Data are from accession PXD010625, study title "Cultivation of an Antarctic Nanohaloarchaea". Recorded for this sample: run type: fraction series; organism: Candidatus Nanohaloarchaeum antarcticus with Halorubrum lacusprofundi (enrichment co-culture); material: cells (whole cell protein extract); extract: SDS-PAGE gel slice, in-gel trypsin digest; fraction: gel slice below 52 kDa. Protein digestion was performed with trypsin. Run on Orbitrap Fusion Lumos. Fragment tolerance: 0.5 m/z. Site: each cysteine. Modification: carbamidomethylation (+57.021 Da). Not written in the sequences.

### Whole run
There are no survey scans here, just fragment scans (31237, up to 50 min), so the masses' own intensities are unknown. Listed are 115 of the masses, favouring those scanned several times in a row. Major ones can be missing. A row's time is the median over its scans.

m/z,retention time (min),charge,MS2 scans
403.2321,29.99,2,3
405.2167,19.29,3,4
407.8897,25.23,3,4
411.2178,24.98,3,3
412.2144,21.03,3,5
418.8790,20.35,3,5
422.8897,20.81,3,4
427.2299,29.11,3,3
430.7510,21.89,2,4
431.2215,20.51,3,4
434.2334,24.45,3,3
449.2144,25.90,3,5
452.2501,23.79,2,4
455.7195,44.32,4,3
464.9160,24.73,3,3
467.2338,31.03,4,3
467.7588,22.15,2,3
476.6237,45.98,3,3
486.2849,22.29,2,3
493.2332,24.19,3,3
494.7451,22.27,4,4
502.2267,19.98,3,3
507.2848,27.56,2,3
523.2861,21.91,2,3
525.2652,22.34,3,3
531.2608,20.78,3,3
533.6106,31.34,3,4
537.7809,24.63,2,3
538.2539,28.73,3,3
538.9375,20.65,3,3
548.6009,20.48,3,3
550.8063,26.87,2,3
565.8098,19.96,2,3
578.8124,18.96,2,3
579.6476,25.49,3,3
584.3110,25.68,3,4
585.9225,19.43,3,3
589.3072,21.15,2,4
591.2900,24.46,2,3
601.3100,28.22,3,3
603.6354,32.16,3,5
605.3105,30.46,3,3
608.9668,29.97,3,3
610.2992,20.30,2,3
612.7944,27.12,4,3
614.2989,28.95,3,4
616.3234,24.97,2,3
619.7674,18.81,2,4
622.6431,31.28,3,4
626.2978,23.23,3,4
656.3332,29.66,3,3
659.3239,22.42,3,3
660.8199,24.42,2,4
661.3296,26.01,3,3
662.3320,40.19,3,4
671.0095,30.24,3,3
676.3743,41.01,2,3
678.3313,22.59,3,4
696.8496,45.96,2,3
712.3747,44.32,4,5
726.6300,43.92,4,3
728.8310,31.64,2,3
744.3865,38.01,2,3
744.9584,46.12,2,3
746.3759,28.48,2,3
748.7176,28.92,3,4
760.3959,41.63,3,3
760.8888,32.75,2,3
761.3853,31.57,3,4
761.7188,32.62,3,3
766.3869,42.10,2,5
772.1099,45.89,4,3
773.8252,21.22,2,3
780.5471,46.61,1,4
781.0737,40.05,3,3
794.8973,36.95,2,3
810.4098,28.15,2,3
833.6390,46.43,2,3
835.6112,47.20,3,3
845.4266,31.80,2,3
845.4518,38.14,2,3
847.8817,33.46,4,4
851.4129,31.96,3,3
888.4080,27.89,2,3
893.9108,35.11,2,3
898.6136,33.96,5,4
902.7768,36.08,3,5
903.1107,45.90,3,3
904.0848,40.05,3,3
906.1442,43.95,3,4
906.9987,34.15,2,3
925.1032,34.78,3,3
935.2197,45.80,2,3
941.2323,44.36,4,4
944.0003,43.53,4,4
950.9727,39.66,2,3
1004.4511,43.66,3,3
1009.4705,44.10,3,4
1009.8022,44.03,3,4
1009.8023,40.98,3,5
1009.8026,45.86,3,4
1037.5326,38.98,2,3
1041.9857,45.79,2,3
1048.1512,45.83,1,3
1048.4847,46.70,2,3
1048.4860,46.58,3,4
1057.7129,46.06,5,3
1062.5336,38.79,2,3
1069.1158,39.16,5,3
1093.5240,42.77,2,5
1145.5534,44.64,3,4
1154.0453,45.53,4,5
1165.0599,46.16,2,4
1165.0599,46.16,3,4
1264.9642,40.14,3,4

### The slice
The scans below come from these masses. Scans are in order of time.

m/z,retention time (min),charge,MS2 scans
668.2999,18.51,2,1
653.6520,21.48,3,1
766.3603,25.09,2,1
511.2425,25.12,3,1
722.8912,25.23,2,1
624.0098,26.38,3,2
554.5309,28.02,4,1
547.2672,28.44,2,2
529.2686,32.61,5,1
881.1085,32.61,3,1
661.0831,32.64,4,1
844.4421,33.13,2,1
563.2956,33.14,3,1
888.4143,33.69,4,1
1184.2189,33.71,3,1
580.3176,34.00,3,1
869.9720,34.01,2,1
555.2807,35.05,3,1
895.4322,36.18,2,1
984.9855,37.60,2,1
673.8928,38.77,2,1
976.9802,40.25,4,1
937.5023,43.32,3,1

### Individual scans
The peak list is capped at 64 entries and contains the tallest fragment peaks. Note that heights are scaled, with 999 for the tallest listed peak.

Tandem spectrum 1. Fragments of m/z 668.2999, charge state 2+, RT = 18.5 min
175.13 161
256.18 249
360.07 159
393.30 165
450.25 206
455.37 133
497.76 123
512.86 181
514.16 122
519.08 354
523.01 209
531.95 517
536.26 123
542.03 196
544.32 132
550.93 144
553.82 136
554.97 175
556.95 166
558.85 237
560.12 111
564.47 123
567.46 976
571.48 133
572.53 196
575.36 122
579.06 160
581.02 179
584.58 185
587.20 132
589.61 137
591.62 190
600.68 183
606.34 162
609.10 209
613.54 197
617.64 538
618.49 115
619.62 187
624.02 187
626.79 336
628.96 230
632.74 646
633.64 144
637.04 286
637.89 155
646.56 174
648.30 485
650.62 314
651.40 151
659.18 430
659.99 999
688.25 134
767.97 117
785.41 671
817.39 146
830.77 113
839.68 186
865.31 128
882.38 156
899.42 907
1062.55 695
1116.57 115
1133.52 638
Assigned peaks: y1 or a2 at 175.13 | b3-H2O at 256.18 | y6 2+ at 393.30 | y7 2+ at 450.25 | y4 at 519.08 | y8 2+ at 531.95 | y9 2+ at 567.46 | y10 2+ at 617.64 | y5 at 648.30 | precursor-H2O 2+ at 659.18 | b6 at 688.25 | y6 at 785.41 | b7 at 817.39 | y7-NH3 at 882.38 | y7 at 899.42 | y8 at 1062.55 | y9 at 1133.52
Possible sequences:
- TTAYNHEQSER (0.99)

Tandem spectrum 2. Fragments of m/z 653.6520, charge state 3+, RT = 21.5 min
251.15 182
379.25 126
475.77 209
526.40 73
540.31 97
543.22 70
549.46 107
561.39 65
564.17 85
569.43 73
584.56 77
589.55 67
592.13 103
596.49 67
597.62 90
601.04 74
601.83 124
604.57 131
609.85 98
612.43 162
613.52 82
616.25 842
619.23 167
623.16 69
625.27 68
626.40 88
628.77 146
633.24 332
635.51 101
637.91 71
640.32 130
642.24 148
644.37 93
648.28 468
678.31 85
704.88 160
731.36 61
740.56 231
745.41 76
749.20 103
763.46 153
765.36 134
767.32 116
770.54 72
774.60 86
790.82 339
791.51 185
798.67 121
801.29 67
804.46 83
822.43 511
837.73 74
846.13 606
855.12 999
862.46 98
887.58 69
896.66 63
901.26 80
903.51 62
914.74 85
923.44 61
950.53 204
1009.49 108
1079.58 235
Assigned peaks: b2 at 251.15 | b3 at 379.25 | y9 2+ at 475.77 | y10 2+ at 540.31 | y5 at 549.46 | b10 2+ at 569.43 | y17 3+ at 616.25 | y12 2+ at 640.32 | y6 at 678.31 | y13 2+ at 704.88 | y14-H2O 2+ at 731.36 | y14 2+ or b14-H2O 2+ at 740.56 | y7 at 765.36 | b7 at 767.32 | y15 2+ at 790.82 | y8 at 822.43 | y16-H2O 2+ at 846.13 | y16 2+ at 855.12 | b8-H2O at 862.46 | y17 2+ at 923.44 | y9 at 950.53 | b9 at 1009.49 | y10 at 1079.58
Possible sequences:
- IHQTAESIEKGSESASER (0.99)

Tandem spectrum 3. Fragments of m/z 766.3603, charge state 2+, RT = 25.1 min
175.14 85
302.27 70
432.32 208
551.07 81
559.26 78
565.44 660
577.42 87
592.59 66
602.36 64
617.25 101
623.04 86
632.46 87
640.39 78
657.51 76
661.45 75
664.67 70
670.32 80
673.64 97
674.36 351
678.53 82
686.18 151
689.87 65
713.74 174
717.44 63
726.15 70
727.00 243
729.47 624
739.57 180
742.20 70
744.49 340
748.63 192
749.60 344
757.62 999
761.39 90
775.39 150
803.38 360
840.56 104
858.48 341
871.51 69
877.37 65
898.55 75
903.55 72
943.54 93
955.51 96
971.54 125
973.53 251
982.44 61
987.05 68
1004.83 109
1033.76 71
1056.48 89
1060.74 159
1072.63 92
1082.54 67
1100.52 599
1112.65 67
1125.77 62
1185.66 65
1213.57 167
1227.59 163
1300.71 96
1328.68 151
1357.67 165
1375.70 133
Assigned peaks: y1 at 175.14 | y3-NH3 at 302.27 | y4 at 432.32 | b9 2+ at 551.07 | b4 at 559.26 | y10 2+ at 565.44 | y11 2+ at 623.04 | y6 at 632.46 | y12 2+ at 673.64 | b5 at 674.36 | y7 at 729.47 | precursor-H2O 2+ at 757.62 | a6 at 775.39 | b6 at 803.38 | y8-H2O at 840.56 | y8 at 858.48 | a8 at 943.54 | y9-H2O at 955.51 | b8 at 971.54 | y9 at 973.53 | b9-H2O at 1082.54 | b9 at 1100.52 | y10-NH3 at 1112.65 | a10 at 1185.66 | b10 at 1213.57 | y11-NH3 at 1227.59 | b11 at 1300.71 | y12-NH3 at 1328.68 | b12 at 1357.67
Possible sequences:
- WTDRDEPAEISGR (0.99)

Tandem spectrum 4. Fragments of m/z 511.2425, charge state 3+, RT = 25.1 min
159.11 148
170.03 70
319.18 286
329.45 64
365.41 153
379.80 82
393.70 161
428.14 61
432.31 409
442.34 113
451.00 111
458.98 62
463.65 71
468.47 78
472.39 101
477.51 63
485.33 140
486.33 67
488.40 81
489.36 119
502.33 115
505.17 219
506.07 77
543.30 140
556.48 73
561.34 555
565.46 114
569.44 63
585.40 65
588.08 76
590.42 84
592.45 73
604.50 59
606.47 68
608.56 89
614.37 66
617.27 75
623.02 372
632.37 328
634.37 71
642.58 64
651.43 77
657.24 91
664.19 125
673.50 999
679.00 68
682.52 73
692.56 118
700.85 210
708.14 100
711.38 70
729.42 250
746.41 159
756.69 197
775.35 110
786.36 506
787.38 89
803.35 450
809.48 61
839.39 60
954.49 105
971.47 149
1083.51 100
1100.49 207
The same neutral mass as scan 3, in a different charge state and at about the same time. Shared peaks include that scan's b8, b9, y4, y6, y7, y10 2+, y11 2+ and y12 2+.
Assigned peaks: imm(W) at 159.11 | y3 at 319.18 | y7 2+ at 365.41 | y4 at 432.31 | b7 2+ at 451.00 | y5-H2O at 543.30 | y10-H2O 2+ at 556.48 | y5 at 561.34 | y10 2+ at 565.46 | y11 2+ at 623.02 | y6 at 632.37 | b5-NH3 at 657.24 | y12 2+ at 673.50 | y7-H2O at 711.38 | y7 at 729.42 | b6 at 803.35 | b8 at 971.47 | b9-NH3 at 1083.51 | b9 at 1100.49
Possible sequences:
- WTDRDEPAEISGR (0.99)

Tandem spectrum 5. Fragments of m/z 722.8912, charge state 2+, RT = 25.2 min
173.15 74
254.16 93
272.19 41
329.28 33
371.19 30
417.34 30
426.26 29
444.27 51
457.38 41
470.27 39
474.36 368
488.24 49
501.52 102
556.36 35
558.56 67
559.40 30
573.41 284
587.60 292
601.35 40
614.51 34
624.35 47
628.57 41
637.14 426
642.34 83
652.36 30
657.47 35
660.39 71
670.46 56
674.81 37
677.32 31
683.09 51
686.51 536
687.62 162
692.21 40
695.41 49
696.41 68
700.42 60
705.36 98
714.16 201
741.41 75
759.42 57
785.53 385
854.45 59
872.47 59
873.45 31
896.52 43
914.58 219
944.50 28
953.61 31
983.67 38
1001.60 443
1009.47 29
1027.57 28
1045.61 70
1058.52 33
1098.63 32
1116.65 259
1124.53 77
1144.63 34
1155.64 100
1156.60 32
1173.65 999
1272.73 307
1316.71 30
Assigned peaks: b2 at 173.15 | b3-H2O at 254.16 | b3 at 272.19 | b4 at 329.28 | y3 at 417.34 | b5-H2O at 426.26 | b5 at 444.27 | y4-NH3 at 457.38 | y4 at 474.36 | y9 2+ at 501.52 | y5-NH3 at 556.36 | y5 at 573.41 | y11 2+ at 587.60 | y12 2+ at 637.14 | b7-H2O at 642.34 | b7 at 660.39 | y6 at 686.51 | y6 isotope at 687.62 | precursor-H2O 2+ at 714.16 | b8-H2O at 741.41 | b8 at 759.42 | y7 at 785.53 | b9-H2O at 854.45 | b9 at 872.47 | b9 isotope at 873.45 | y8-H2O at 896.52 | y8 at 914.58 | b10-H2O at 953.61 | y9-H2O at 983.67 | y9 at 1001.60 | y10-H2O at 1098.63 | y10 at 1116.65 | b12-H2O at 1124.53 | y11-H2O at 1155.64 | y11 at 1173.65 | y12 at 1272.73
Possible sequences:
- ATVGDSEVLVGNRK (0.99)

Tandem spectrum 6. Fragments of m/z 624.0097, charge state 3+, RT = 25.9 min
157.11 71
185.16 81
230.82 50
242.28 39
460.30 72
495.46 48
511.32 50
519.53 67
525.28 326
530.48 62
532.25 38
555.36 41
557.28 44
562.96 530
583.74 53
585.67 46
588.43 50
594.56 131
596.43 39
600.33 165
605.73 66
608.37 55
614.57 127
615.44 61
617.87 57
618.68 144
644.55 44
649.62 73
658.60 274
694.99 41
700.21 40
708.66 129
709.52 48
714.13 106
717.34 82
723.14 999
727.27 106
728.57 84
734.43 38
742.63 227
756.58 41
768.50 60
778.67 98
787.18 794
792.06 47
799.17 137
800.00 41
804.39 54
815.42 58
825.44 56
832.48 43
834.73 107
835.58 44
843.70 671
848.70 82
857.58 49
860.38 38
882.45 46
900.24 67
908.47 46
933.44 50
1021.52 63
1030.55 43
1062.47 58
Assigned peaks: b2 at 185.16 | y3 at 460.30 | y13 3+ at 525.28 | y9 2+ at 530.48 | b5 at 555.36 | y14 3+ at 562.96 | y10 2+ at 594.56 | y15 3+ at 600.33 | y11 2+ at 658.60 | y12-H2O 2+ at 714.13 | y12 2+ at 723.14 | y6-H2O at 727.27 | y13 2+ at 787.18 | y7-NH3 at 815.42 | y7 at 832.48 | y14-H2O 2+ at 834.73 | y14 2+ at 843.70 | b15 2+ at 848.70 | y15 2+ at 900.24
Possible sequences:
- ALLKEQQNISIGDRER (0.99)

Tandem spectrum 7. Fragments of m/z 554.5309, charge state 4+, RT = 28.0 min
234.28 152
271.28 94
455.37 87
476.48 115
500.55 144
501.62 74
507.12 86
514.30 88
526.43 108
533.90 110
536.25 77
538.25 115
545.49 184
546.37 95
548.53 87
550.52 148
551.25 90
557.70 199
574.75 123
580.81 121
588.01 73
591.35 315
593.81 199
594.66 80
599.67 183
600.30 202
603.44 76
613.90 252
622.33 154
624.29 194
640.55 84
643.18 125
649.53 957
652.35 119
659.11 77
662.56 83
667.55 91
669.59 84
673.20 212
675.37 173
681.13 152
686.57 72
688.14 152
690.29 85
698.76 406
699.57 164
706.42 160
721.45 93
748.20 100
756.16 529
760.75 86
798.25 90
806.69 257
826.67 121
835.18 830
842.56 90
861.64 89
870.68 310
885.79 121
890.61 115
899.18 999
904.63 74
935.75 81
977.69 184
Assigned peaks: b3 at 271.28 | y4 at 476.48 | y5 at 591.35 | b7 at 603.44 | y10 2+ at 613.90 | y11 2+ at 649.53 | y12 2+ at 698.76 | y6 at 706.42 | y13 2+ at 756.16 | y14 2+ at 806.69 | y15 2+ at 835.18 | y16 2+ at 870.68 | y17 2+ at 899.18
Possible sequences:
- GVNFGAGTNVANLRHDDTTVR picked at isotope +1 (0.99)

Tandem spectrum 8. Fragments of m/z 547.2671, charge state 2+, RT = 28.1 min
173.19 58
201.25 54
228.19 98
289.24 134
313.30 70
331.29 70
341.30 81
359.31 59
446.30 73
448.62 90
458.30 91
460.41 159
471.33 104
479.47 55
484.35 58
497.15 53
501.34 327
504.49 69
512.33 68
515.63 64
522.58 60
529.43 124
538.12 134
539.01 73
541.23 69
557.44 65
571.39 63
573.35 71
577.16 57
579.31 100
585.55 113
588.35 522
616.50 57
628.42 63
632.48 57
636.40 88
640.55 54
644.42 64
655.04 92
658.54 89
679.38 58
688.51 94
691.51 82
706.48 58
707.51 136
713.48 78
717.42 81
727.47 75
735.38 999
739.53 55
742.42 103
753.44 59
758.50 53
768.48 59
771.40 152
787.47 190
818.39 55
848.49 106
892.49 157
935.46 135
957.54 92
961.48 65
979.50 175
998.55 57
Assigned peaks: y2-H2O at 228.19 | y3-H2O at 341.30 | y5-NH3 at 571.39 | a5 at 579.31 | y5 at 588.35 | y6 at 717.42 | b6 at 735.38 | b7 at 848.49 | y8-NH3 at 961.48
Possible sequences:
- DFNETQLAR (0.40)

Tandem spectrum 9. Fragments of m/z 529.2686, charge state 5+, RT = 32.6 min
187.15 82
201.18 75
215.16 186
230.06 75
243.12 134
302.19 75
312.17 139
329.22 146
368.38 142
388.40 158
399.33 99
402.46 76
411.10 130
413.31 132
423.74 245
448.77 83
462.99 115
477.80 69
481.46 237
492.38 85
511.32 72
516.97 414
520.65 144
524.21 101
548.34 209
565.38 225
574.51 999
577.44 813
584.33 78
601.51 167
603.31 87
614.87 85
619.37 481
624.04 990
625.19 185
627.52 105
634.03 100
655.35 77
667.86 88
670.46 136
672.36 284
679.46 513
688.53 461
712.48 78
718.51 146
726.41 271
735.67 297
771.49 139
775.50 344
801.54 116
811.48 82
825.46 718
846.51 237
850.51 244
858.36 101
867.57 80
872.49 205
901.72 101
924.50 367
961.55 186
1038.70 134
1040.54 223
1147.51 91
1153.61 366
Assigned peaks: y2 at 312.17 | y7 2+ at 388.40 | b8 2+ at 413.31 | y8 2+ at 423.74 | b9 2+ at 462.99 | y9 2+ at 481.46 | y10 2+ at 516.97 | y4 at 548.34 | y11 2+ at 574.51 | b11 2+ at 577.44 | b5 at 584.33 | y12-H2O 2+ at 614.87 | y5 at 619.37 | y12 2+ at 624.04 | b12 2+ at 634.03 | b6 at 655.35 | y13-H2O 2+ at 679.46 | y13 2+ at 688.53 | y6 at 718.51 | b7 at 726.41 | y7 at 775.50 | b8 at 825.46 | y8 at 846.51 | y16-H2O 2+ at 850.51 | b9 at 924.50 | y9 at 961.55 | b21-H2O 2+ or b10 at 1038.70 | y11 at 1147.51 | b11 at 1153.61
Possible sequences:
- IGFEHAAVVNDLEVDADAGVAHVHR picked at isotope +1 (0.99)

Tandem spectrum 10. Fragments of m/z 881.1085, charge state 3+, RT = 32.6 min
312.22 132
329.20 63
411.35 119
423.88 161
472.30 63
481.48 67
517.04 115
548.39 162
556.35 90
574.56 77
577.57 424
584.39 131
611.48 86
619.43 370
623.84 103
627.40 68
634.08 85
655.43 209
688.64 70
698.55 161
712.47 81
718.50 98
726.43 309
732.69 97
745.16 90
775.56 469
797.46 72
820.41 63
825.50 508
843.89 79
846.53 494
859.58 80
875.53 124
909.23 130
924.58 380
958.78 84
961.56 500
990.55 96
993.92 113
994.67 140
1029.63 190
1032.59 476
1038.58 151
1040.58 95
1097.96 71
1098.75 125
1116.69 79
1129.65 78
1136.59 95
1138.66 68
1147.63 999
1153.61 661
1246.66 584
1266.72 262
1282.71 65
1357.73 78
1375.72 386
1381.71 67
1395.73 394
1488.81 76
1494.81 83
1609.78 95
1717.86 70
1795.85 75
Assigned peaks: y2 at 312.22 | y3 at 411.35 | y8 2+ at 423.88 | y9 2+ at 481.48 | y10 2+ at 517.04 | y4 at 548.39 | a5 at 556.35 | y11 2+ at 574.56 | b11 2+ at 577.57 | b5 at 584.39 | y5 at 619.43 | y12 2+ at 623.84 | a6 at 627.40 | b12 2+ at 634.08 | b6 at 655.43 | y13 2+ at 688.64 | b13 2+ at 698.55 | y6 at 718.50 | b7 at 726.43 | y21 3+ at 732.69 | y14 2+ at 745.16 | y7 at 775.56 | a8 at 797.46 | b8 at 825.50 | y8 at 846.53 | y16 2+ at 859.58 | precursor-H2O 3+ at 875.53 | y17 2+ at 909.23 | b9 at 924.58 | y18 2+ at 958.78 | y9 at 961.56 | y19 2+ at 993.92 | y20 2+ at 1029.63 | y10 at 1032.59 | b10 at 1038.58 | y21 2+ at 1097.96 | y11-H2O at 1129.65 | b11-NH3 at 1136.59 | y11 at 1147.63 | b11 at 1153.61 | y12 at 1246.66 | b12 at 1266.72 | y13-H2O at 1357.73 | y13 at 1375.72 | b13 at 1395.73 | y14 at 1488.81 | b14 at 1494.81 | b15 at 1609.78 | y16 at 1717.86 | b17 at 1795.85
Possible sequences:
- IGFEHAAVVNDLEVDADAGVAHVHR (0.99)

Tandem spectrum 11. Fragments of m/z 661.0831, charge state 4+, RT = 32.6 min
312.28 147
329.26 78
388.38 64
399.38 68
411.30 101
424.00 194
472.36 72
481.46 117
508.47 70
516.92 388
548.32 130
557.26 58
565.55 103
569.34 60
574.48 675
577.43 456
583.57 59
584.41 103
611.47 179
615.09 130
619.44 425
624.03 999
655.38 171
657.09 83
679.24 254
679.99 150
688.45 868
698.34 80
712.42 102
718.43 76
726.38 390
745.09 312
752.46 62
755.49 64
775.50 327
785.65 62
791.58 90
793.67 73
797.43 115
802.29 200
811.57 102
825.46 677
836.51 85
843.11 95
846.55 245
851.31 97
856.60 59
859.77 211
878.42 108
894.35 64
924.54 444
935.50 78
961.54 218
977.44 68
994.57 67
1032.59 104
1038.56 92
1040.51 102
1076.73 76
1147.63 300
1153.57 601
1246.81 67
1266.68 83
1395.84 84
Same neutral mass as scan 10, in a different charge state and at about the same time. Shared peaks include scan 10's y10 2+, y11, y11 2+, y12, y12 2+, y13 2+, y14 2+ and y16 2+.
Assigned peaks: y2 at 312.28 | y7 2+ at 388.38 | y3 at 411.30 | y8 2+ at 424.00 | y9 2+ at 481.46 | y10 2+ at 516.92 | y4 at 548.32 | y11 2+ at 574.48 | b11 2+ at 577.43 | b5 at 584.41 | y12-H2O 2+ at 615.09 | y5 at 619.44 | y12 2+ at 624.03 | b6 at 655.38 | y13 2+ at 688.45 | y6 at 718.43 | b7 at 726.38 | y14 2+ at 745.09 | y7 at 775.50 | y15-H2O 2+ at 793.67 | a8 at 797.43 | y15 2+ at 802.29 | b8 at 825.46 | y8 at 846.55 | y16 2+ at 859.77 | b9 at 924.54 | y9 at 961.54 | y10 at 1032.59 | b10 at 1038.56 | y11 at 1147.63 | b11 at 1153.57 | y12 at 1246.81 | b12 at 1266.68 | b13 at 1395.84
Possible sequences:
- IGFEHAAVVNDLEVDADAGVAHVHR (0.99)

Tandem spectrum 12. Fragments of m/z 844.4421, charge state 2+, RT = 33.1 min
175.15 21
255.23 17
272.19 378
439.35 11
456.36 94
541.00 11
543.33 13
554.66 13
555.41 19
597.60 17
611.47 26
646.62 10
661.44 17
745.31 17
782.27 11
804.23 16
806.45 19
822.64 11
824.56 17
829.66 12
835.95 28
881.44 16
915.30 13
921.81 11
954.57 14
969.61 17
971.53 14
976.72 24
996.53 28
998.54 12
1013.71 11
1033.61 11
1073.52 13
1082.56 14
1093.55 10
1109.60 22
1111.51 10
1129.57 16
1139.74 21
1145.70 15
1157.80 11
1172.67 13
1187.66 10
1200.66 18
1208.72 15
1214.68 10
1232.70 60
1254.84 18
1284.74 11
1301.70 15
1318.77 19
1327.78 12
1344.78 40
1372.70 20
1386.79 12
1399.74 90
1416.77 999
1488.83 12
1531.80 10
Assigned peaks: y1 at 175.15 | y2 at 272.19 | b4 at 456.36 | y11 at 1232.70 | b13-NH3 at 1399.74 | b13 at 1416.77
Possible sequences:
- RALDSPLSNFVTDPR (0.99)

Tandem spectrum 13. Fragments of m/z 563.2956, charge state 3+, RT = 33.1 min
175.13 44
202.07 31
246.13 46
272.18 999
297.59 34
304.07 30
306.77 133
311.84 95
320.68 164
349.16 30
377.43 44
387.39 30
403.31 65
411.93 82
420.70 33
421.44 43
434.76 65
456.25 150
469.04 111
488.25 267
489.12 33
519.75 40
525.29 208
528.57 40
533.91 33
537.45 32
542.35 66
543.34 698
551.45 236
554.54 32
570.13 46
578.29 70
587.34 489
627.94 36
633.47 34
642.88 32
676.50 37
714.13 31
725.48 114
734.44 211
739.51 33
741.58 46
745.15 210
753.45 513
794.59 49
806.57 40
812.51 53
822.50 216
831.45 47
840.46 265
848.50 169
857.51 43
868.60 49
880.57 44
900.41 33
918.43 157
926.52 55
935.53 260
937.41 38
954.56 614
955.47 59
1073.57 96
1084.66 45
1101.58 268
Same neutral mass as scan 12, in a different charge state and at about the same time. The peaks in common include that scan's b4, y1 and y2.
Assigned peaks: y1 at 175.13 | y2 at 272.18 | b6-H2O 2+ at 311.84 | b6 2+ at 320.68 | b7 2+ at 377.43 | b8-H2O 2+ at 411.93 | b8 2+ at 420.70 | b4 at 456.25 | y4 at 488.25 | y4 isotope at 489.12 | b5 at 543.34 | b10 2+ at 551.45 | y5 at 587.34 | a7 at 725.48 | y6 at 734.44 | b7 at 753.45 | b8-H2O at 822.50 | y7-NH3 at 831.45 | b8 at 840.46 | y7 at 848.50 | y8-NH3 at 918.43 | y8 at 935.53 | b9 at 954.56 | b9 isotope at 955.47 | a10 at 1073.57 | b10 at 1101.58
Possible sequences:
- RALDSPLSNFVTDPR (0.99)

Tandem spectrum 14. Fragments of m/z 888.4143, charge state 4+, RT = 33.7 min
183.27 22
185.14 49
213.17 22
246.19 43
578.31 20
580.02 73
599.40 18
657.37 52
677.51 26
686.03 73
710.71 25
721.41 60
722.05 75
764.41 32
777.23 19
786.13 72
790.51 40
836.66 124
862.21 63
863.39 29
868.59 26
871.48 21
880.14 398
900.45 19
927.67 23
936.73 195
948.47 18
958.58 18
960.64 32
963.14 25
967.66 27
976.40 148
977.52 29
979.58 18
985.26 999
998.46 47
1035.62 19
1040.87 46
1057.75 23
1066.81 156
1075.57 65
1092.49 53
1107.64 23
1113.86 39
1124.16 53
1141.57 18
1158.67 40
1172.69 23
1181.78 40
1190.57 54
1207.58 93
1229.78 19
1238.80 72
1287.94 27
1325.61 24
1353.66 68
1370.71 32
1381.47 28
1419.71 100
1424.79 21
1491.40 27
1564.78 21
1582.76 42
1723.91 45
Assigned peaks: a2 at 185.14 | b2 at 213.17 | y2 at 246.19 | y9 2+ at 580.02 | y11 2+ at 686.03 | y12 2+ at 721.41 | b8 at 790.51 | y14 2+ at 836.66 | y15 2+ at 880.14 | y16 2+ at 936.73 | b9 at 976.40 | b9 isotope at 977.52 | y17 2+ at 985.26 | y18 2+ at 1066.81 | b10 at 1075.57 | y19 2+ at 1124.16 | y9 at 1158.67 | b11 at 1190.57 | y21 2+ at 1238.80 | y11-NH3 at 1353.66 | y11 at 1370.71 | y23 2+ at 1381.47 | b13 at 1419.71 | y25 2+ at 1491.40 | b14-H2O at 1564.78 | b14 at 1582.76
Possible sequences:
- VIDGGKGYWVDNDYPLSTEAPDFTSREYEAR (0.99)

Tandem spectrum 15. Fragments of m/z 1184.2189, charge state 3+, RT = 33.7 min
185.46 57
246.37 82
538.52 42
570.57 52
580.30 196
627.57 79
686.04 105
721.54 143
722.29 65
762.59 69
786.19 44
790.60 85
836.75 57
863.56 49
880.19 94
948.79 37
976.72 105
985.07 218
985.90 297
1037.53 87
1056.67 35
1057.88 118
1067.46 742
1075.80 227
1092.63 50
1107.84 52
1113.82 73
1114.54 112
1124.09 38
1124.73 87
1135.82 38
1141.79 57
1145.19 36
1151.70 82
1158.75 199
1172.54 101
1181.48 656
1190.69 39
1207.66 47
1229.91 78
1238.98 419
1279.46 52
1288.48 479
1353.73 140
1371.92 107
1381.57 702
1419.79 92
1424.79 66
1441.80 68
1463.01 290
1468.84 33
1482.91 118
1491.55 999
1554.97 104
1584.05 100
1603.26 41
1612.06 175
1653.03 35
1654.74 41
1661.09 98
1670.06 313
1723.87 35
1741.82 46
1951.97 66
The same neutral mass as scan 14, in a different charge state and at about the same time. The peaks in common include scan 14's y12 2+, y14 2+, y15 2+, y17 2+, y19 2+, y21 2+, y23 2+ and y25 2+.
Assigned peaks: a2 at 185.46 | y2 at 246.37 | b6 at 570.57 | b7 at 627.57 | y11 2+ at 686.04 | y12 2+ at 721.54 | a8 at 762.59 | y13 2+ at 786.19 | b8 at 790.60 | y14 2+ at 836.75 | y15 2+ at 880.19 | b9 at 976.72 | y17 2+ at 985.07 | y26 3+ at 1037.53 | y18-H2O 2+ or b10-H2O at 1057.88 | b10 at 1075.80 | y29 3+ at 1113.82 | y19 2+ at 1124.09 | y9-NH3 at 1141.79 | y30 3+ at 1151.70 | y9 at 1158.75 | y20 2+ at 1181.48 | b11 at 1190.69 | y21-H2O 2+ at 1229.91 | y21 2+ at 1238.98 | y22-H2O 2+ at 1279.46 | y22 2+ at 1288.48 | y11-NH3 at 1353.73 | y23 2+ at 1381.57 | b13 at 1419.79 | y12-NH3 at 1424.79 | y12 at 1441.80 | y24 2+ at 1463.01 | y25 2+ at 1491.55 | y27 2+ at 1584.05 | y29-H2O 2+ at 1661.09 | y29 2+ at 1670.06 | y17-NH3 at 1951.97
Possible sequences:
- VIDGGKGYWVDNDYPLSTEAPDFTSREYEAR (0.99)

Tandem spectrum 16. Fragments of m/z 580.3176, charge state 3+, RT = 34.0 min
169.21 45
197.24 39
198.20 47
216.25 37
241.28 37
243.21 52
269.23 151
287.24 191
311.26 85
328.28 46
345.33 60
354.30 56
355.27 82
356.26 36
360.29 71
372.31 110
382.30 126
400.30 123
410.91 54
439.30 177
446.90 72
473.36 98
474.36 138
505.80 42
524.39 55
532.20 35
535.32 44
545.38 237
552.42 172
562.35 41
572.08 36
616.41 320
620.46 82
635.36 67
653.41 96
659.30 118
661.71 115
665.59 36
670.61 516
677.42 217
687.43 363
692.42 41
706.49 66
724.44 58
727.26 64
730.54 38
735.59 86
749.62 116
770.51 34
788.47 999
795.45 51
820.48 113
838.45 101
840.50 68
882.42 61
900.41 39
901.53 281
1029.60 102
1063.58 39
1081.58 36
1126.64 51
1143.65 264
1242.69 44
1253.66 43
Assigned peaks: b3-H2O at 198.20 | b3 at 216.25 | b4-H2O at 269.23 | b4 at 287.24 | y3-NH3 at 328.28 | y3 at 345.33 | a5 at 372.31 | b5-H2O at 382.30 | b5 at 400.30 | b9-H2O 2+ at 410.91 | y4 at 474.36 | y5 at 545.38 | b12 2+ at 562.35 | y6 at 616.41 | y13 2+ at 670.61 | y7 at 687.43 | b8-H2O at 692.42 | y14 2+ at 727.26 | y8-H2O at 770.51 | y8 at 788.47 | b9-H2O at 820.48 | b9 at 838.45 | y9 at 901.53 | y10 at 1029.60 | y11-NH3 at 1126.64 | y11 at 1143.65 | y12 at 1242.69
Possible sequences:
- GGTAIPVNQITAAAEVAR (0.99)

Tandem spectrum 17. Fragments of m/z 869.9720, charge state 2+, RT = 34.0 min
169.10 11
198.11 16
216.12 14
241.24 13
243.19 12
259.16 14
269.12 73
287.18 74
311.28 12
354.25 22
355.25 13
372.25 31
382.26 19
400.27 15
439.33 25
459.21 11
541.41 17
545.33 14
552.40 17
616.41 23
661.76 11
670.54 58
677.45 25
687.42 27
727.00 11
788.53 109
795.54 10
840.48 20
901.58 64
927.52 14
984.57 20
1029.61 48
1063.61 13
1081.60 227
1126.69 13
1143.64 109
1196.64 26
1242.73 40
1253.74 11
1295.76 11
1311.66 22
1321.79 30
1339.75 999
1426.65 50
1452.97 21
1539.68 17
The same neutral mass as scan 16, in a different charge state and at about the same time. The peaks in common include scan 16's y5, y6, y7, y8, y9, y10, y11 and y12.
Assigned peaks: b3-H2O at 198.11 | b3 at 216.12 | b4-H2O at 269.12 | b4 at 287.18 | a5 at 372.25 | b5-H2O at 382.26 | b5 at 400.27 | y5 at 545.33 | y6 at 616.41 | y7 at 687.42 | y8 at 788.53 | y9 at 901.58 | y10 at 1029.61 | y11 at 1143.64 | y12 at 1242.73 | y13-H2O at 1321.79 | y13 at 1339.75 | y14 at 1452.97
Possible sequences:
- GGTAIPVNQITAAAEVAR (0.99)

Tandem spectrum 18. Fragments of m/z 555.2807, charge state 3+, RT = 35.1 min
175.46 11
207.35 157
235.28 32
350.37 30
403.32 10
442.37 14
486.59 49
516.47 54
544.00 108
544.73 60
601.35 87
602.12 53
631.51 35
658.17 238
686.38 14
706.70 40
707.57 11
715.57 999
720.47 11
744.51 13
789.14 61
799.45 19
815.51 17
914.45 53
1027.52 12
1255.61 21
Assigned peaks: a2 at 207.35 | b2 at 235.28 | b3 at 350.37 | y8 2+ at 486.59 | y4 at 516.47 | y9 2+ at 544.00 | y10 2+ at 601.35 | y11 2+ at 658.17 | y12-H2O 2+ at 706.70 | y12 2+ at 715.57 | y13 2+ at 789.14 | y7 at 815.51
Possible sequences:
- SFDLDDRALDLVER (0.99)

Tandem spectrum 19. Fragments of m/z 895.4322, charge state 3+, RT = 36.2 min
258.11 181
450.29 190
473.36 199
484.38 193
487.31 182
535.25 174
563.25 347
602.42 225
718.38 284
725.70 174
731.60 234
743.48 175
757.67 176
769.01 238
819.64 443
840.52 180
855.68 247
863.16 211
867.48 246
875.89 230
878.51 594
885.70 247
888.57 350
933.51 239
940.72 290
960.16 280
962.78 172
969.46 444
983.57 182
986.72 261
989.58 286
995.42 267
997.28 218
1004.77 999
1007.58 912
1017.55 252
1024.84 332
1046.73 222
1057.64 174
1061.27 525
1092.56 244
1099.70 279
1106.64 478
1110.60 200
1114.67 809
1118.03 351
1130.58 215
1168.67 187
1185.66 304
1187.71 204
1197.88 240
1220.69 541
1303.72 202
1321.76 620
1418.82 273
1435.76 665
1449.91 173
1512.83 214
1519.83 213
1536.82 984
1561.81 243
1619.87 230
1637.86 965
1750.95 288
Assigned peaks: b4 at 450.29 | y4 at 473.36 | a5 at 535.25 | b5 at 563.25 | y5 at 602.42 | y12 2+ at 718.38 | y6 at 731.60 | y13 2+ at 769.01 | y14 2+ at 819.64 | y15 2+ at 875.89 | y7 at 878.51 | b9 at 933.51 | y16 2+ at 940.72 | y17-H2O 2+ at 960.16 | y17 2+ at 969.46 | y8-H2O at 989.58 | y18 2+ at 1004.77 | y8 at 1007.58 | y19 2+ at 1061.27 | y9 at 1106.64 | y20 2+ at 1118.03 | y21 2+ at 1197.88 | y10 at 1220.69 | y11-H2O at 1303.72 | y11 at 1321.76 | y12 at 1435.76 | y13-NH3 at 1519.83 | y13 at 1536.82 | y14-H2O at 1619.87 | y14 at 1637.86 | y15 at 1750.95
Possible sequences:
- TGMCLIAGEITTNTNVEFEEVARK picked at isotope +1 (0.75)
- TGMCLIAGEITTN[Deamidated]TNVEFEEVARK (0.15)
Either deamidation, or the instrument picked a heavier isotope.

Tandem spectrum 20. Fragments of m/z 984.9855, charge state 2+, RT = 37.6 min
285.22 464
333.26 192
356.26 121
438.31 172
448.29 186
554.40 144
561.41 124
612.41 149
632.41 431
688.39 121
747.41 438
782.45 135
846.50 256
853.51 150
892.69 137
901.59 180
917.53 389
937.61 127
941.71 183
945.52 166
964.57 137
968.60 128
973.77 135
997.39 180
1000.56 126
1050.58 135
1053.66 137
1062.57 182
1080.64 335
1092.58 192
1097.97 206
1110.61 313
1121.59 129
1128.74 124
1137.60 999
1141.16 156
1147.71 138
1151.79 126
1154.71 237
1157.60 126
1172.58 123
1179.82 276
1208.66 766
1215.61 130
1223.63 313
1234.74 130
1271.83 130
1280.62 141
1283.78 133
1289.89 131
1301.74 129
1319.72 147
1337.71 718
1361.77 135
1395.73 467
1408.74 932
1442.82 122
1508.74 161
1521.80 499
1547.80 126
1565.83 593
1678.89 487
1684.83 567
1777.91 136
Assigned peaks: b3 at 285.22 | y3 at 333.26 | y4 or b4 at 448.29 | b5 or y5 at 561.41 | y6 or b6 at 632.41 | y7 at 747.41 | y8 at 846.50 | y17 2+ at 892.69 | y9 at 917.53 | y10-H2O at 1062.57 | y10 at 1080.64 | y11 at 1137.60 | y12 at 1208.66 | b13-H2O or y13-H2O at 1319.72 | y13 at 1337.71 | y14 at 1408.74 | y15 at 1521.80 | y16 at 1684.83 | b18-NH3 at 1777.91
Possible sequences:
- NAVYLAEAGYAVDALDASR (0.99)

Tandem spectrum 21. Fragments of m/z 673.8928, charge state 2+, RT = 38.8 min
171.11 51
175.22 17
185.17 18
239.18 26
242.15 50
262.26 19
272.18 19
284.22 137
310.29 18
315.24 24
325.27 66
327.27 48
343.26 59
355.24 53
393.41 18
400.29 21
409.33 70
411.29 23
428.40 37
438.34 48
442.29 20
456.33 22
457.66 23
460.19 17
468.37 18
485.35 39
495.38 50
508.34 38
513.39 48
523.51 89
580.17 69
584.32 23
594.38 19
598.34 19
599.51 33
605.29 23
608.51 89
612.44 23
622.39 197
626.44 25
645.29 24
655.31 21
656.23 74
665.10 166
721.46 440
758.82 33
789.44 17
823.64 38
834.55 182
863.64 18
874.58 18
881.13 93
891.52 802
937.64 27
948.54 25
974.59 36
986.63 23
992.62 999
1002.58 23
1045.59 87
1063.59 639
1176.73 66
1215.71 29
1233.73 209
Assigned peaks: b2 at 171.11 | y1 at 175.22 | y2 at 262.26 | b3 at 284.22 | a4 at 327.27 | b4 at 355.24 | y3 at 409.33 | a5 at 428.40 | b5-H2O at 438.34 | b5 at 456.33 | a6 at 485.35 | b6-H2O at 495.38 | y4 at 508.34 | b6 at 513.39 | y10-H2O 2+ at 523.51 | y5-NH3 at 605.29 | b7-H2O or y12-H2O 2+ at 608.51 | y5 at 622.39 | b7 at 626.44 | precursor-H2O 2+ at 665.10 | y6 at 721.46 | y7 at 834.55 | y8 at 891.52 | y9-H2O at 974.59 | y9 at 992.62 | y10-H2O at 1045.59 | y10 at 1063.59 | y11 at 1176.73 | y12-H2O at 1215.71 | y12 at 1233.73
Possible sequences:
- IGLATGIVNVFSR (0.99)

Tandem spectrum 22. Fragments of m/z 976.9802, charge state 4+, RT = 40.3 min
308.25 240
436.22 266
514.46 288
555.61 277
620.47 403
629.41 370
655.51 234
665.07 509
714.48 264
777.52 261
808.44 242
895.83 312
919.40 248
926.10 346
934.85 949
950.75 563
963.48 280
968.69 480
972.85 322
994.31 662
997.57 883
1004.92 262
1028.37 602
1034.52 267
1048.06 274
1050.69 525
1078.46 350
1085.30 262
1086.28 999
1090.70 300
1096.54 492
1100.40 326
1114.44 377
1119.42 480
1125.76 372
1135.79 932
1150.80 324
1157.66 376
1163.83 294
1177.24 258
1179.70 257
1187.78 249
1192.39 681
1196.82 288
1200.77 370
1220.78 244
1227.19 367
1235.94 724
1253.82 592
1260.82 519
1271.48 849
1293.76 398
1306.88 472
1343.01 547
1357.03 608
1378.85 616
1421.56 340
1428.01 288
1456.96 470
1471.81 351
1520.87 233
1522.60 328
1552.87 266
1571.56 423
Assigned peaks: b3 at 308.25 | b4 at 436.22 | y14 2+ at 777.52 | y25 3+ at 919.40 | b17 2+ at 926.10 | precursor-H2O 4+ at 972.85 | y28 3+ at 1004.92 | y19 2+ at 1028.37 | y29 3+ at 1048.06 | y9 at 1078.46 | y30 3+ at 1090.70 | y20 2+ at 1096.54 | b31 3+ at 1100.40 | b21 2+ at 1119.42 | y22-H2O 2+ at 1187.78 | y22 2+ at 1196.82 | b35 3+ at 1253.82 | y12 at 1293.76 | b24 2+ at 1306.88 | y24 2+ at 1343.01 | y26 2+ at 1428.01 | b29 2+ at 1520.87 | y29 2+ at 1571.56
Possible sequences:
- GIHQLSQEASVAYEEAHDTVADFIGASGREEIVFTK (0.99)

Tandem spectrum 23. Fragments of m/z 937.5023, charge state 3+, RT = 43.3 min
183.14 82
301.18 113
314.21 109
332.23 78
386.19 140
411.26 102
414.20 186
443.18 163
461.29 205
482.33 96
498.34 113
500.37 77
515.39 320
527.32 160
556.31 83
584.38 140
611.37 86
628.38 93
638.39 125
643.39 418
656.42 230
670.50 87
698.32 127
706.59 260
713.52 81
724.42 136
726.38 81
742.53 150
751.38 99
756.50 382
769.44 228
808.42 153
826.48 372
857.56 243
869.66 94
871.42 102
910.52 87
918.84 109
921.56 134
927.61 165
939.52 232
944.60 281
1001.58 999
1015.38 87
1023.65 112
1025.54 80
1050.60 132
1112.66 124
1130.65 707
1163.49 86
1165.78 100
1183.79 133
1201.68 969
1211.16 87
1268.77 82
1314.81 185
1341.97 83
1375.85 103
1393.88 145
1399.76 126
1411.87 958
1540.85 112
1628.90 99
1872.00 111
Assigned peaks: b4 at 301.18 | a5 at 386.19 | b5 at 414.20 | y5-NH3 at 498.34 | y5 at 515.39 | b6 at 527.32 | a7 at 628.38 | b7-H2O at 638.39 | y6 at 643.39 | b7 at 656.42 | y14 2+ at 706.59 | b8-H2O at 751.38 | y7 at 756.50 | b8 at 769.44 | b9-H2O at 808.42 | b9 at 826.48 | y8 at 857.56 | b10-H2O at 921.56 | y9-NH3 or y18-H2O 2+ at 927.61 | b10 at 939.52 | y9 at 944.60 | y10 at 1001.58 | y11-H2O at 1112.66 | y11 at 1130.65 | y12 at 1201.68 | y13 at 1314.81 | b14 at 1399.76 | y14 at 1411.87 | y15 at 1540.85 | y18 at 1872.00
Possible sequences:
- GGADIIELGLPFSEPIAEGSTIQGALVR (0.99)

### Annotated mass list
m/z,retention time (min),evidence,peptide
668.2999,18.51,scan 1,TTAYNHEQSER
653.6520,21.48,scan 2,IHQTAESIEKGSESASER
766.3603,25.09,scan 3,WTDRDEPAEISGR
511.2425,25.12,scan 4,WTDRDEPAEISGR
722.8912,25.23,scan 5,ATVGDSEVLVGNRK
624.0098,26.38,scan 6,ALLKEQQNISIGDRER
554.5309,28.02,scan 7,GVNFGAGTNVANLRHDDTTVR picked at isotope +1
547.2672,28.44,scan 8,DFNETQLAR (only a guess)
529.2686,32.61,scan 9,IGFEHAAVVNDLEVDADAGVAHVHR picked at isotope +1
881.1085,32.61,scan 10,IGFEHAAVVNDLEVDADAGVAHVHR
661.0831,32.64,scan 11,IGFEHAAVVNDLEVDADAGVAHVHR
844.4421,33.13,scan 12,RALDSPLSNFVTDPR
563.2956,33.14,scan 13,RALDSPLSNFVTDPR
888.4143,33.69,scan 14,VIDGGKGYWVDNDYPLSTEAPDFTSREYEAR
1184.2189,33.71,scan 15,VIDGGKGYWVDNDYPLSTEAPDFTSREYEAR
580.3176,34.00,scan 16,GGTAIPVNQITAAAEVAR
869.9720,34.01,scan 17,GGTAIPVNQITAAAEVAR
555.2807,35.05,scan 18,SFDLDDRALDLVER
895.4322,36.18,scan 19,TGMCLIAGEITTNTNVEFEEVARK picked at isotope +1 (uncertain)
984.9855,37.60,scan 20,NAVYLAEAGYAVDALDASR
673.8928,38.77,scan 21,IGLATGIVNVFSR
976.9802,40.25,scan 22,GIHQLSQEASVAYEEAHDTVADFIGASGREEIVFTK
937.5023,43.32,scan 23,GGADIIELGLPFSEPIAEGSTIQGALVR